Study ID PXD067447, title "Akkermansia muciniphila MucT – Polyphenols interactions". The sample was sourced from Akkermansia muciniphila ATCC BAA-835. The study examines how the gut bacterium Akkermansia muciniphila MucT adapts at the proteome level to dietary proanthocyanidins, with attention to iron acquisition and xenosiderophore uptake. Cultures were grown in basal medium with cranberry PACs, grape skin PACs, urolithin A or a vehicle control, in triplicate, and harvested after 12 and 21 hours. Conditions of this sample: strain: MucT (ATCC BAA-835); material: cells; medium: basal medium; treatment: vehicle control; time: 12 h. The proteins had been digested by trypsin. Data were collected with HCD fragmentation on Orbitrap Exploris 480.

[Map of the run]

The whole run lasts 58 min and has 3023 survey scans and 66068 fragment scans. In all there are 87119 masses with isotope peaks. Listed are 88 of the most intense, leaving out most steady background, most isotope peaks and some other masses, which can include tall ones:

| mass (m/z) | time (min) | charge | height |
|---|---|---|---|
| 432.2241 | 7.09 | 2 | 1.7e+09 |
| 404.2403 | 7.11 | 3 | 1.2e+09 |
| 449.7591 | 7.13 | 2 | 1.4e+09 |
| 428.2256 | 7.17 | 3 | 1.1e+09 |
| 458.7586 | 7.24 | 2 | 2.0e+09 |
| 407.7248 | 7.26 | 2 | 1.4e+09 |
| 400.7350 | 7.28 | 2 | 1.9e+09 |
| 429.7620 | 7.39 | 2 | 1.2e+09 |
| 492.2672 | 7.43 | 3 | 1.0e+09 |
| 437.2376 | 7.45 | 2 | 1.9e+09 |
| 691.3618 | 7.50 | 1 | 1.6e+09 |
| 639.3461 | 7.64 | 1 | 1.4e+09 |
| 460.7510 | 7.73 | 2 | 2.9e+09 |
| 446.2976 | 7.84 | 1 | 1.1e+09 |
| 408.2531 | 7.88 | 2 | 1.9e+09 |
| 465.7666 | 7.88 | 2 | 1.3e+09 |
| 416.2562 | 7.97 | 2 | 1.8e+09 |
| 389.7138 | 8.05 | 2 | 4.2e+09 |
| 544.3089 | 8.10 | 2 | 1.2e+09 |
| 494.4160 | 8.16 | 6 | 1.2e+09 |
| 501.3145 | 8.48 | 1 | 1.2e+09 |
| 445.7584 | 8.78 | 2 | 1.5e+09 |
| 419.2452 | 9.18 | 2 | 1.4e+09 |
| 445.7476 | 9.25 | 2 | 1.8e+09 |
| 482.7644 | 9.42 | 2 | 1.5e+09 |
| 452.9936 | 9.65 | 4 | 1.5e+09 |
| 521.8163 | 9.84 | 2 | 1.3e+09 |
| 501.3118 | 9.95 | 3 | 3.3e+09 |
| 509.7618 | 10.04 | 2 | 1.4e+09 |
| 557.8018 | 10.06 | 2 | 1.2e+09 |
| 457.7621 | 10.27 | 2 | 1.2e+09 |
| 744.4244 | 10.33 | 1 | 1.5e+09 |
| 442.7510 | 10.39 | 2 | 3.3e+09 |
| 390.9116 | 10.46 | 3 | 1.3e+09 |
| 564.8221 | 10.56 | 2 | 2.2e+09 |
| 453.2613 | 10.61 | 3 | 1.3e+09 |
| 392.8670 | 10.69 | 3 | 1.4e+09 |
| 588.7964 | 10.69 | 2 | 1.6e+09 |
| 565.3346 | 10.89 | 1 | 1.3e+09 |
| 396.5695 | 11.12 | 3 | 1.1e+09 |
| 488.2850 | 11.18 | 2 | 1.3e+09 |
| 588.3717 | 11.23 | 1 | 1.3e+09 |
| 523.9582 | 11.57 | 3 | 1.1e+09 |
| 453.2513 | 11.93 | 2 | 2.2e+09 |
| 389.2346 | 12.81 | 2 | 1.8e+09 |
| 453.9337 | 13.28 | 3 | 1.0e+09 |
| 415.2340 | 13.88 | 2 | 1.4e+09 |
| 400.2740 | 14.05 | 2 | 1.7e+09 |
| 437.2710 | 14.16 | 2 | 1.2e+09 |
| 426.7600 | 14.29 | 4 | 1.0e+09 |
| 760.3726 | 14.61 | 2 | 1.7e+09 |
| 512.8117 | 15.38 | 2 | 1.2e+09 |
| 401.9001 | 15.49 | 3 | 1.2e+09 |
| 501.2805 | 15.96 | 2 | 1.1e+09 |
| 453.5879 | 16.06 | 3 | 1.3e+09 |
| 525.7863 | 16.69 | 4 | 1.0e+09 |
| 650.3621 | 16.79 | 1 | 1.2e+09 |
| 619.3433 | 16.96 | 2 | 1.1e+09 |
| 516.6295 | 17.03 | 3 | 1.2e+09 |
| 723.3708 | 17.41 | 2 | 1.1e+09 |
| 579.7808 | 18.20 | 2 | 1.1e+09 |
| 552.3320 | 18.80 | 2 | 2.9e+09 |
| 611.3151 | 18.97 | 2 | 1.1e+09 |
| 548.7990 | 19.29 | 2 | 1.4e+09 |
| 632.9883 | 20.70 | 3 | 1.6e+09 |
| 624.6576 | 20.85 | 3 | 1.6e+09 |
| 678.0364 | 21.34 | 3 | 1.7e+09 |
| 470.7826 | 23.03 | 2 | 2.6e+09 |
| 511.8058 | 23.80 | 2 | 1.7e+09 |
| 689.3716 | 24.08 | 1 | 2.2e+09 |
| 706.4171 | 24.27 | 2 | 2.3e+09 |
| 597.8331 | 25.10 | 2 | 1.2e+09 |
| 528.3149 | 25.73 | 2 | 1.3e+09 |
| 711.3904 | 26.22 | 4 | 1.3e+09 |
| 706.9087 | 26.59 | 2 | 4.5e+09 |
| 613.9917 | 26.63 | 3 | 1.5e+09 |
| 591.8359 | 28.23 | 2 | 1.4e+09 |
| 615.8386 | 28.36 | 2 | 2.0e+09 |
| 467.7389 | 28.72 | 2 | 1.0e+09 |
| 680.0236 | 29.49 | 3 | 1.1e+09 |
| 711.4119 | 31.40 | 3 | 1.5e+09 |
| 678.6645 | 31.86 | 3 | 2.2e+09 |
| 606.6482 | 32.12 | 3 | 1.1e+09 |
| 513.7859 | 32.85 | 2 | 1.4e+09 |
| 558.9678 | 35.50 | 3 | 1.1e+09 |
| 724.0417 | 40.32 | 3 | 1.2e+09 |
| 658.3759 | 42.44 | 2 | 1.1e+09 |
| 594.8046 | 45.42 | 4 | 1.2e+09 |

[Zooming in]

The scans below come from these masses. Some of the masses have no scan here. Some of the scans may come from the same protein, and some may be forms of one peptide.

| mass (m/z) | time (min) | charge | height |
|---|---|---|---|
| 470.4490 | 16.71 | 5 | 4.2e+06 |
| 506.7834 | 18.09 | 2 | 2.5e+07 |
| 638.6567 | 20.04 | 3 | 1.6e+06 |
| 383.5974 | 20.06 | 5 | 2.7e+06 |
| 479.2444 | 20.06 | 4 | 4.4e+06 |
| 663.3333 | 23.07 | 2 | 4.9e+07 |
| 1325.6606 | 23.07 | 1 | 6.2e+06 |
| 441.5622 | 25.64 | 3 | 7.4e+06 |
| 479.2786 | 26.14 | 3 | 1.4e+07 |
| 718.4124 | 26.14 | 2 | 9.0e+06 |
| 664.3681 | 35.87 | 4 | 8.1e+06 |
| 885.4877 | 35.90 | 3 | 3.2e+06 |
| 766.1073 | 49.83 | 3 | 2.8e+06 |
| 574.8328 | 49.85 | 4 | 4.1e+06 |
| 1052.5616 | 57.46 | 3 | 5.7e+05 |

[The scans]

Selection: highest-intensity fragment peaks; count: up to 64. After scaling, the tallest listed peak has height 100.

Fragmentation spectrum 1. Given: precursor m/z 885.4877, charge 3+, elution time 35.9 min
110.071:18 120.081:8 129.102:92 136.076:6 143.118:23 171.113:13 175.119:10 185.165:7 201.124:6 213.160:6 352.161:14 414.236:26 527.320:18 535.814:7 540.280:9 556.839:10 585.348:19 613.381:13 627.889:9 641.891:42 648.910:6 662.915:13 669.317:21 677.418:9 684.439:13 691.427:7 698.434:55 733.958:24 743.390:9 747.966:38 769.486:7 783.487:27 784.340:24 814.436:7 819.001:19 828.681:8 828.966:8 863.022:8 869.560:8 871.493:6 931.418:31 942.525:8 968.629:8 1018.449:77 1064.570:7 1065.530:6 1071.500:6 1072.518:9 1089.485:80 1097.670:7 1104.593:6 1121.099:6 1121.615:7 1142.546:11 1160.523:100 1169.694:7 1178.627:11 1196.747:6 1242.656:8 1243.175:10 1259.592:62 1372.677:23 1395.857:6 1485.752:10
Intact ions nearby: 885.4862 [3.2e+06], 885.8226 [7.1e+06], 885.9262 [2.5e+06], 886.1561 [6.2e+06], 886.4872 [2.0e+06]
Ion assignments: 120.081 = F immonium, 136.076 = Y immonium, 143.118 = a2, 171.113 = b2, 175.119 = y1, 185.165 = internal VL-CO, 213.160 = internal VL, 414.236 = b4, 527.320 = b5, 535.814 = b10²⁺, 540.280 = y4, 585.348 = b11²⁺, 641.891 = b12²⁺, 669.317 = y5, 698.434 = b13²⁺, 743.390 = b7, 747.966 = b14²⁺, 783.487 = b15²⁺, 784.340 = y6, 814.436 = b8, 819.001 = b16²⁺, 931.418 = y7, 942.525 = b9, 1018.449 = y8, 1064.570 = y19²⁺, 1089.485 = y9, 1121.099 = y20²⁺, 1160.523 = y10, 1169.694 = b11, 1178.627 = y21²⁺, 1259.592 = y11, 1372.677 = y12, 1395.857 = b13, 1485.752 = y13
Hits:
1. AVKDLTDAKKVLIVAASFDETTYR | near certain, 99%

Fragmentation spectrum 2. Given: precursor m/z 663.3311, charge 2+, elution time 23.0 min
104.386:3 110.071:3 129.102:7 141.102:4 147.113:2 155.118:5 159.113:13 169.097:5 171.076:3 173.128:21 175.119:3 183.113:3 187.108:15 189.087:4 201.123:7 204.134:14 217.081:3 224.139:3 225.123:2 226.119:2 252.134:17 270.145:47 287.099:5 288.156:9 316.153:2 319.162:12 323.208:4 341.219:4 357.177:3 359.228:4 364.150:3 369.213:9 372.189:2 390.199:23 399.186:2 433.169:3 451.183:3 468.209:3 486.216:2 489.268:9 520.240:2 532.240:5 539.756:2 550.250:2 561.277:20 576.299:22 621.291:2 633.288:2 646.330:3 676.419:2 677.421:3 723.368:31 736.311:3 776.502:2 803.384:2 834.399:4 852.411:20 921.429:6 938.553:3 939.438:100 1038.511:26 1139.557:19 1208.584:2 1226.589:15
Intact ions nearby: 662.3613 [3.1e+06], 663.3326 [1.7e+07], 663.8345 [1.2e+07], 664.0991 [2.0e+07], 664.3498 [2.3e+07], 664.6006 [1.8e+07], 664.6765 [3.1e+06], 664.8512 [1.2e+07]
Ion assignments: 129.102 = y1-H2O, 147.113 = y1, 159.113 = a2, 169.097 = b2-H2O, 171.076 = internal ST-H2O, 173.128 = internal TV-CO, 183.113 = internal TV-H2O, 187.108 = b2, 189.087 = internal ST, 201.123 = internal TV, 204.134 = y2, 217.081 = internal SE, 270.145 = b3-H2O, 288.156 = b3, 316.153 = internal VSE, 319.162 = y3, 364.150 = internal SEF, 369.213 = b4-H2O, 372.189 = y4-H2O, 390.199 = y4, 451.183 = internal SEFS, 489.268 = y5, 561.277 = y11-H2O²⁺, 576.299 = y6, 723.368 = y7, 834.399 = y8-H2O, 852.411 = y8, 921.429 = y9-H2O, 939.438 = y9, 1038.511 = y10, 1139.557 = y11, 1208.584 = y12-H2O, 1226.589 = y12
Hits:
1. VSTVSEFSVADGK | near certain, 99%

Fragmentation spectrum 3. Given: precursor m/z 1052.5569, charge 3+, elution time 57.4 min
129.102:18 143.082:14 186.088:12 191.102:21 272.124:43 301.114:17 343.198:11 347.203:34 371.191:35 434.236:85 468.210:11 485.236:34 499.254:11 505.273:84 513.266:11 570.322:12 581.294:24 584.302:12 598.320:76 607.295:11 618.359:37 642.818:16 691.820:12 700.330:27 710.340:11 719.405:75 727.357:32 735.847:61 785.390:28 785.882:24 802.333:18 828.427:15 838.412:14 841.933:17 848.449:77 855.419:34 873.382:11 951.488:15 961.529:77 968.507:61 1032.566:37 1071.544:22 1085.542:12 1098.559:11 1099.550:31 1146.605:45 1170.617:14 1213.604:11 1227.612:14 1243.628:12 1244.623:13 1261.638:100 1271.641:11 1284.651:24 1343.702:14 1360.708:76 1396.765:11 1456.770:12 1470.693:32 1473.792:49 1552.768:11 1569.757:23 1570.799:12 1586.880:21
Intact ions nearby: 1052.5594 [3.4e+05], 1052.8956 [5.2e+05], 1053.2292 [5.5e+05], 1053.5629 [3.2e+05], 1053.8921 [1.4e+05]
Ion assignments: 143.082 = b2, 186.088 = internal NA, 191.102 = y2, 272.124 = b3, 301.114 = internal NAD, 343.198 = a4, 347.203 = y3, 371.191 = b4, 434.236 = y4, 468.210 = b5-NH3, 485.236 = b5, 505.273 = y5, 570.322 = a6, 581.294 = b6-NH3, 598.320 = b6, 618.359 = y6, 710.340 = b7-NH3, 719.405 = y7, 727.357 = b7, 848.449 = y8, 855.419 = b8, 951.488 = b9-NH3, 961.529 = y9, 968.507 = b9, 1032.566 = y10, 1071.544 = a10, 1099.550 = b10, 1146.605 = y11, 1213.604 = b11, 1243.628 = y12-H2O, 1244.623 = y12-NH3, 1261.638 = y12, 1360.708 = y13, 1456.770 = y14-NH3, 1470.693 = b14, 1473.792 = y14, 1569.757 = b15, 1586.880 = y15
Hits:
1. AAEVNIEQLMNADAVILVDNALETLASRTA | very likely, 90%

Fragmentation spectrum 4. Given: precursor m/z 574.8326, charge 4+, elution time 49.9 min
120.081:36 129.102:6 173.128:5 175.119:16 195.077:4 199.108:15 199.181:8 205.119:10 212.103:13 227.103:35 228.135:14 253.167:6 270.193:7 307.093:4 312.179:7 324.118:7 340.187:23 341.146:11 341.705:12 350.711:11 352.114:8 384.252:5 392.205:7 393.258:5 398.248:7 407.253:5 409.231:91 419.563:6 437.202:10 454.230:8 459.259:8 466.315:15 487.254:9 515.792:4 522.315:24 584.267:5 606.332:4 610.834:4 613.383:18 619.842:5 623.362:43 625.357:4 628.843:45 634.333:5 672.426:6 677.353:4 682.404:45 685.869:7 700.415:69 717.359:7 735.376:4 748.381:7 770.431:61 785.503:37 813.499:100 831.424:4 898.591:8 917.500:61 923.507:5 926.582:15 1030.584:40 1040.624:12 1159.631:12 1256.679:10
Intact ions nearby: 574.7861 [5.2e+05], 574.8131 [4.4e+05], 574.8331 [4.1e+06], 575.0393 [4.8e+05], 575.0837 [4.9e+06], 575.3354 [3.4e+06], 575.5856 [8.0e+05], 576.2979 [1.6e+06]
Ion assignments: 120.081 = F immonium, 175.119 = y1, 199.108 = internal PE-CO, 205.119 = y3²⁺, 212.103 = internal NP, 227.103 = internal PE, 228.135 = internal IN, 253.167 = b2-NH3, 270.193 = b2, 312.179 = y2, 340.187 = internal PEL, 341.146 = internal NPE, 341.705 = b6-H2O²⁺, 350.711 = b6²⁺, 392.205 = y3-NH3, 398.248 = b7-H2O²⁺, 407.253 = b7²⁺, 409.231 = y3, 419.563 = y10³⁺, 454.230 = internal INPE, 459.259 = internal FTLP, 466.315 = b4, 487.254 = internal PELF, 515.792 = y8²⁺, 522.315 = y4, 606.332 = y5-NH3, 613.383 = b5, 619.842 = y10-H2O²⁺, 623.362 = y5, 625.357 = b11-NH3²⁺, 628.843 = y10²⁺, 677.353 = y11-NH3²⁺, 682.404 = b6-H2O, 685.869 = y11²⁺, 700.415 = b6, 735.376 = internal PELFFT, 770.431 = y6, 785.503 = a7, 813.499 = b7, 898.591 = a8, 917.500 = y7, 926.582 = b8, 1030.584 = y8, 1040.624 = b9, 1159.631 = y9, 1256.679 = y10
Hits:
1. LRPVFSIINPELFFTLPHR | near certain, 99%

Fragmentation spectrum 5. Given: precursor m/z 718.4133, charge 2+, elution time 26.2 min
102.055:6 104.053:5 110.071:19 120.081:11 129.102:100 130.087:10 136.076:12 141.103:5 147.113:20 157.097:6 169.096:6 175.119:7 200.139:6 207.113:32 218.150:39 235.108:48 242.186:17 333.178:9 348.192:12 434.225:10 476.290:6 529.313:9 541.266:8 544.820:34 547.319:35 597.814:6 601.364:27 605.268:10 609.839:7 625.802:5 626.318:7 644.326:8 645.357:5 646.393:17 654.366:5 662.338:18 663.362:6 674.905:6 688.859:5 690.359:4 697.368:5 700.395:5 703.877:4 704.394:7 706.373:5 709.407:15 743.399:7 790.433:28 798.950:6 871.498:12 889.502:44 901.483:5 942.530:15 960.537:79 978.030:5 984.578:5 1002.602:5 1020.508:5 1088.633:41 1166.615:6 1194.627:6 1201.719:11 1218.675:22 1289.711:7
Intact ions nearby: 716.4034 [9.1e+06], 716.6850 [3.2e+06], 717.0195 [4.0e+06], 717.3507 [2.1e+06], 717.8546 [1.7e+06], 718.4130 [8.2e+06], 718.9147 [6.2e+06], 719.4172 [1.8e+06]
Ion assignments: 120.081 = F immonium, 129.102 = y1-H2O, 130.087 = y1-NH3, 147.113 = y1, 200.139 = y2-H2O, 207.113 = a2, 218.150 = y2, 235.108 = b2, 242.186 = internal IK, 333.178 = y3, 348.192 = b3, 434.225 = y4, 476.290 = b4, 529.313 = b5-H2O, 544.820 = y10²⁺, 547.319 = b5, 601.364 = y11²⁺, 609.839 = b11²⁺, 644.326 = y6-H2O, 645.357 = b12²⁺, 646.393 = b6, 662.338 = y6, 709.407 = p-H2O²⁺, 790.433 = y7, 871.498 = b8-H2O, 942.530 = y9-H2O, 960.537 = y9, 984.578 = b9-H2O, 1002.602 = b9, 1088.633 = y10, 1201.719 = y11, 1218.675 = b11, 1289.711 = b12
Hits:
1. SFIKAVKDLTDAK | near certain, 99%

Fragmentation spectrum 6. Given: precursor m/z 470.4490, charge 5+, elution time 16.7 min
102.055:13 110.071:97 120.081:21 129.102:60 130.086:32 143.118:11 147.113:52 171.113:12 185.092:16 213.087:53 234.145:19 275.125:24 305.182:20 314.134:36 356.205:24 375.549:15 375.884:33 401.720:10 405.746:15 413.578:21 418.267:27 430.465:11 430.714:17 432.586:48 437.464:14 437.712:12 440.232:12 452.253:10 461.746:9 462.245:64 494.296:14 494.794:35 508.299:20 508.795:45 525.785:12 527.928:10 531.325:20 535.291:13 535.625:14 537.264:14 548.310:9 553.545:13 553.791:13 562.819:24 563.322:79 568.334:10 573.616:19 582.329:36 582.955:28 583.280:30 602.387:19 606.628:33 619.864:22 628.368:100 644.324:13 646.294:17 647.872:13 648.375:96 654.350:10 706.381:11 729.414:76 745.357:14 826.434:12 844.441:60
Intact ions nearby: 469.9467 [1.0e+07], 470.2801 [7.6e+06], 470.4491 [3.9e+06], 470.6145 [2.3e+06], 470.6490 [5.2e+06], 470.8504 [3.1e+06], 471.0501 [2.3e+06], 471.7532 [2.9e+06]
Ion assignments: 102.055 = E immonium, 110.071 = H immonium, 129.102 = y1-H2O, 130.086 = y1-NH3, 147.113 = y1, 234.145 = y2, 275.125 = b2, 305.182 = y3, 405.746 = y8²⁺, 418.267 = y4, 535.291 = y16³⁺, 535.625 = y16³⁺ M+1, 537.264 = b15³⁺, 548.310 = y11²⁺, 602.387 = y6, 606.628 = b17³⁺, 644.324 = b18³⁺, 646.294 = b5, 745.357 = b6
Hits:
1. HHLEEVHGGKEGLDAHALLASK | near certain, 99%

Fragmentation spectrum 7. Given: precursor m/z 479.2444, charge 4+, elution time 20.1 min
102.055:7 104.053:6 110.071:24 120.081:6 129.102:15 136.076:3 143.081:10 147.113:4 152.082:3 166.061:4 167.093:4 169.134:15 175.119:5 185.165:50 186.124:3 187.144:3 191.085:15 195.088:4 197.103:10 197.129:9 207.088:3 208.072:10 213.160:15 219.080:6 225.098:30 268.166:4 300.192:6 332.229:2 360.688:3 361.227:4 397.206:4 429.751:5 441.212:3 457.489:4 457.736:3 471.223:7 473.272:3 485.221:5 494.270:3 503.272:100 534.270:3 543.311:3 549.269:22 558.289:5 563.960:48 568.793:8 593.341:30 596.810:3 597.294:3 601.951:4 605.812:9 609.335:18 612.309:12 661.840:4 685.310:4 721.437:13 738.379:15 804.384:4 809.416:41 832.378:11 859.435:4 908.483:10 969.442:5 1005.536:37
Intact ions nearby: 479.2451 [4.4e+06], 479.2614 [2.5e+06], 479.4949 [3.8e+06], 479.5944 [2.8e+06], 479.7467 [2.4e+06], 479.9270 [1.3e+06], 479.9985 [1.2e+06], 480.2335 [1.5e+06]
Ion assignments: 104.053 = M immonium, 110.071 = H immonium, 120.081 = F immonium, 175.119 = y1, 197.103 = a2, 207.088 = b2-H2O, 225.098 = b2, 429.751 = y7²⁺, 441.212 = b11³⁺, 457.489 = y15⁴⁺, 457.736 = y15⁴⁺ M+1, 563.960 = y14³⁺, 593.341 = y5, 661.840 = y11²⁺, 685.310 = internal PNRDAM, 721.437 = y6
Hits:
1. SHPNRDAMFHKLSAFR | very likely, 90%
Likely co-fragmented peptide: LVSMPVAEGGYGKK [z=3] - 147.113 = y1, 213.160 = b2, 300.192 = b3, 332.229 = y3, 609.335 = y6, 738.379 = y7, 809.416 = y8, 908.483 = y9, 1005.536 = y10

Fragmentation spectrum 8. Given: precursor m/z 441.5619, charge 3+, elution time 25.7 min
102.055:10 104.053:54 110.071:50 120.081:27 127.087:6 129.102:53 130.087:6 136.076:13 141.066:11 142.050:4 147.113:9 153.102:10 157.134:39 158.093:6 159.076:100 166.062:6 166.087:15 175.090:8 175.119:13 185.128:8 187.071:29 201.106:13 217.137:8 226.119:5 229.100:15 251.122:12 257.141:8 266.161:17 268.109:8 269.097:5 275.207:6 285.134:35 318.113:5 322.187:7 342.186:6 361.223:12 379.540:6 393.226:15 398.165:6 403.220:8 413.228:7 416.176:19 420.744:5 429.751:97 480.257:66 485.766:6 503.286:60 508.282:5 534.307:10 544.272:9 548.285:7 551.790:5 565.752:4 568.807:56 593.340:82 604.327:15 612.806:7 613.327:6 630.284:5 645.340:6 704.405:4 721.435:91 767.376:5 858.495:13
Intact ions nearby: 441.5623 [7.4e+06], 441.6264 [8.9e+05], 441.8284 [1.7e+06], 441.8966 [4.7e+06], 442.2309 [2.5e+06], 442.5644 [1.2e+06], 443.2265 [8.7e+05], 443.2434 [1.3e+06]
Against scan 7, this peptide measures about 591.28 Da lighter. The peaks in common include scan 7's y1, y5, y6 and y7²⁺.
Ion assignments: 104.053 = M immonium, 110.071 = H immonium, 120.081 = F immonium, 158.093 = y1-NH3, 159.076 = a2, 175.119 = y1, 187.071 = b2, 257.141 = internal FH-CO, 266.161 = internal HK, 285.134 = internal FH, 318.113 = b3, 322.187 = y2, 361.223 = y6²⁺, 379.540 = y9³⁺, 393.226 = y3, 403.220 = y10³⁺, 413.228 = internal FHK, 416.176 = internal MFH, 420.744 = y7-H2O²⁺, 429.751 = y7²⁺, 480.257 = y4, 503.286 = y8²⁺, 544.272 = internal MFHK, 568.807 = y9²⁺, 593.340 = y5, 604.327 = y10²⁺, 704.405 = y6-NH3, 721.435 = y6, 858.495 = y7
Hits:
1. DAMFHKLSAFR | near certain, 99%

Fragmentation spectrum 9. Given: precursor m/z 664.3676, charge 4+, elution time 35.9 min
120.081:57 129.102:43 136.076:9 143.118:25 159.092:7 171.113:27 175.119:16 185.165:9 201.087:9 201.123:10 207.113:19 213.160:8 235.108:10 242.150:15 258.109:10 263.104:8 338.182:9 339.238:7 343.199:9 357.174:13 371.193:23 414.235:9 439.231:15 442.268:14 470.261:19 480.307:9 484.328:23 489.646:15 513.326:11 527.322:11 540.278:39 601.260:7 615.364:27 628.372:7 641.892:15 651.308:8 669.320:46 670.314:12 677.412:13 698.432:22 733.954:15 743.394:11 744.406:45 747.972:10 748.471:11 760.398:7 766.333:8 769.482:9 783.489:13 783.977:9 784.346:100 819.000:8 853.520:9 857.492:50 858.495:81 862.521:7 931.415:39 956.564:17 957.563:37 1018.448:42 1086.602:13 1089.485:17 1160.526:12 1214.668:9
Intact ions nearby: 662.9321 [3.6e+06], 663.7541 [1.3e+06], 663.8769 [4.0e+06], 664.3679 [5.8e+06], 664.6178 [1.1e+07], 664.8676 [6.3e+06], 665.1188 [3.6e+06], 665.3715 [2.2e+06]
The same neutral mass as scan 1, in a different charge state and at about the same time. Recurring here: scan 1's y1, y4, y5, y6, y7, y8, y9 and y10.
Ion assignments: 120.081 = F immonium, 136.076 = Y immonium, 143.118 = a2, 171.113 = b2, 175.119 = y1, 185.165 = internal VL-CO, 207.113 = internal SF-CO, 213.160 = internal VL, 235.108 = internal SF, 263.104 = internal FD, 338.182 = y2, 343.199 = internal VKD, 414.235 = b4, 439.231 = y3, 527.322 = b5, 540.278 = y4, 628.372 = b6, 641.892 = b12²⁺, 651.308 = y5-H2O, 669.320 = y5, 698.432 = b13²⁺, 743.394 = b7, 747.972 = b14²⁺, 748.471 = b14²⁺ M+1, 766.333 = y6-H2O, 783.489 = b15²⁺, 784.346 = y6, 819.000 = b16²⁺, 853.520 = b17-H2O²⁺, 862.521 = b17²⁺, 931.415 = y7, 1018.448 = y8, 1089.485 = y9, 1160.526 = y10
Hits:
1. AVKDLTDAKKVLIVAASFDETTYR | near certain, 99%
Likely co-fragmented peptide: LGAEVLEMPVIR [z=2] - 242.150 = b3, 371.193 = b4, 470.261 = b5, 484.328 = y4, 615.364 = y5, 744.406 = y6, 857.492 = y7, 956.564 = y8

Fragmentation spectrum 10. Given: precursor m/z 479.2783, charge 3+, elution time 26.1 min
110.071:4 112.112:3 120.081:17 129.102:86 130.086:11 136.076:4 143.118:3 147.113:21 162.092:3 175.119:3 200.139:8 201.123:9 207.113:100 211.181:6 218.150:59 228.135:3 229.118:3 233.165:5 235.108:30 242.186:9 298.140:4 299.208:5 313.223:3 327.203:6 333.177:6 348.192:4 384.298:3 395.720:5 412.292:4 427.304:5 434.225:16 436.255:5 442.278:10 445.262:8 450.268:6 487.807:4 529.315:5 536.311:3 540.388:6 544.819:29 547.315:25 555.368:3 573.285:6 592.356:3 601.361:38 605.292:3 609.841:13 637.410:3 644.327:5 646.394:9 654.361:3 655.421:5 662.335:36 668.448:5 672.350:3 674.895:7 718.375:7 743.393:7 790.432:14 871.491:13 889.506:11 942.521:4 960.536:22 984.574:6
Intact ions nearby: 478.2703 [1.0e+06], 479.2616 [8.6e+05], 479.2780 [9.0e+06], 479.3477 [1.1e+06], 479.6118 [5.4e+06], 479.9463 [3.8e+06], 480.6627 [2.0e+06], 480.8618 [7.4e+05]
Same neutral mass as scan 5, at another charge and at about the same time. Recurring here: scan 5's y2, y3, y4, y6, y7, y9, y10²⁺ and y11²⁺.
Ion assignments: 120.081 = F immonium, 129.102 = y1-H2O, 130.086 = y1-NH3, 147.113 = y1, 200.139 = y2-H2O, 201.123 = y2-NH3, 207.113 = a2, 218.150 = y2, 229.118 = internal DL, 235.108 = b2, 242.186 = internal IK, 299.208 = internal KAV, 313.223 = internal IKA, 333.177 = y3, 348.192 = b3, 395.720 = y7²⁺, 412.292 = internal IKAV, 427.304 = internal KAVK, 434.225 = y4, 436.255 = b8-H2O²⁺, 445.262 = b8²⁺, 450.268 = y12³⁺, 529.315 = b5-H2O, 536.311 = y10-NH3²⁺, 544.819 = y10²⁺, 592.356 = y11-H2O²⁺, 601.361 = y11²⁺, 609.841 = b11²⁺, 644.327 = y6-H2O, 646.394 = b6, 662.335 = y6, 674.895 = y12²⁺, 790.432 = y7, 889.506 = b8, 942.521 = y9-H2O, 960.536 = y9
Hits:
1. SFIKAVKDLTDAK | near certain, 99%

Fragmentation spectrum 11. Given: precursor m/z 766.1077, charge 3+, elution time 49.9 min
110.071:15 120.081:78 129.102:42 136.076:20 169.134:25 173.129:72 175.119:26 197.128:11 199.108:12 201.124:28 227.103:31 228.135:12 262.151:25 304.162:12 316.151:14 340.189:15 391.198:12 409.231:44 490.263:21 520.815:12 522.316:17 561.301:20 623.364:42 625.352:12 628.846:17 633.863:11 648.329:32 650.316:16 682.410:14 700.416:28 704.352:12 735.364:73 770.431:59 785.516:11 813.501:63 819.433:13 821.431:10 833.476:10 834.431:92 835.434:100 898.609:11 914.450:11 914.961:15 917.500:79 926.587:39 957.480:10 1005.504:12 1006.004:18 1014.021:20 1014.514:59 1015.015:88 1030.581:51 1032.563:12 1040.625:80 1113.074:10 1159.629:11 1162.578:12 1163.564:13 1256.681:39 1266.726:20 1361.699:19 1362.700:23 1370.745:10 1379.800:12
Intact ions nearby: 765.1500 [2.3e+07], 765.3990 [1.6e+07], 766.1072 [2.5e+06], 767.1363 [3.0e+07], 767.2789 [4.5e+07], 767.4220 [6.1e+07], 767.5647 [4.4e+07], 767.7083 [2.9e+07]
The same neutral mass as scan 4, in a different charge state and at about the same time. Shared peaks include scan 4's y4, y5, y6, y7, y8, y9, y10 and y10²⁺.
Ion assignments: 110.071 = H immonium, 120.081 = F immonium, 169.134 = internal PV-CO, 175.119 = y1, 197.128 = internal PV, 199.108 = internal PE-CO, 227.103 = internal PE, 228.135 = internal IN, 340.189 = internal PEL, 409.231 = y3, 520.815 = b9²⁺, 522.316 = y4, 623.364 = y5, 625.352 = b11-NH3²⁺, 628.846 = y10²⁺, 633.863 = b11²⁺, 682.410 = b6-H2O, 700.416 = b6, 770.431 = y6, 813.501 = b7, 917.500 = y7, 926.587 = b8, 1030.581 = y8, 1040.625 = b9, 1159.629 = y9, 1256.681 = y10, 1266.726 = b11, 1379.800 = b12
Hits:
1. LRPVFSIINPELFFTLPHR | near certain, 99%
Likely co-fragmented peptide: SLDAYLRMPDVVKFFENPVVSSAVESR [z=4] - 201.124 = b2, 262.151 = y2, 316.151 = b3, 490.263 = y4, 561.301 = y5, 648.329 = y6, 735.364 = y7, 819.433 = b7, 834.431 = y8

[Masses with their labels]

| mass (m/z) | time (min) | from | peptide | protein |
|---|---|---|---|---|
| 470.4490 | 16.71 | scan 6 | HHLEEVHGGKEGLDAHALLASK | Fucosyltransferase C-terminal domain-containing protein (B2UQ61) |
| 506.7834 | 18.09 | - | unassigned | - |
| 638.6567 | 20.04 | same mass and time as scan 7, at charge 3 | SHPNRDAMFHKLSAFR | Fucosyltransferase C-terminal domain-containing protein (B2UQ61) |
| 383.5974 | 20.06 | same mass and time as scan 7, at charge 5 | SHPNRDAMFHKLSAFR | Fucosyltransferase C-terminal domain-containing protein (B2UQ61) |
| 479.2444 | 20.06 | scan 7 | SHPNRDAMFHKLSAFR | Fucosyltransferase C-terminal domain-containing protein (B2UQ61) |
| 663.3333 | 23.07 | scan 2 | VSTVSEFSVADGK | rplD |
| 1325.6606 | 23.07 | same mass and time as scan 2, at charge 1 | VSTVSEFSVADGK | rplD |
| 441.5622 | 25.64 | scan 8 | DAMFHKLSAFR | Fucosyltransferase C-terminal domain-containing protein (B2UQ61) |
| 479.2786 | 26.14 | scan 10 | SFIKAVKDLTDAK | rplD |
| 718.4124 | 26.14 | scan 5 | SFIKAVKDLTDAK | rplD |
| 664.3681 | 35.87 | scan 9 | AVKDLTDAKKVLIVAASFDETTYR | rplD |
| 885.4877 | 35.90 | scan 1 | AVKDLTDAKKVLIVAASFDETTYR | rplD |
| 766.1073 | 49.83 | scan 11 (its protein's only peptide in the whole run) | LRPVFSIINPELFFTLPHR | Iron-containing alcohol dehydrogenase (B2ULK0) (rests on one peptide) |
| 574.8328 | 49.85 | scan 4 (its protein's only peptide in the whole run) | LRPVFSIINPELFFTLPHR | Iron-containing alcohol dehydrogenase (B2ULK0) (rests on one peptide) |
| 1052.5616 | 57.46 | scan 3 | AAEVNIEQLMNADAVILVDNALETLASRTA | rplD |

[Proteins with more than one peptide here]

- Scans 1, 2, 3, 5, 9 and 10: 4 peptides of Large ribosomal subunit protein uL4 (rplD, B2UMT9). These scans cover residues 118-130, 133-160 and 173-202 of its 202 residues.
- Scans 6, 7 and 8: 3 peptides of Fucosyltransferase C-terminal domain-containing protein (Amuc_0760, B2UQ61). These scans cover residues 104-125 and 138-153 of its 332 residues.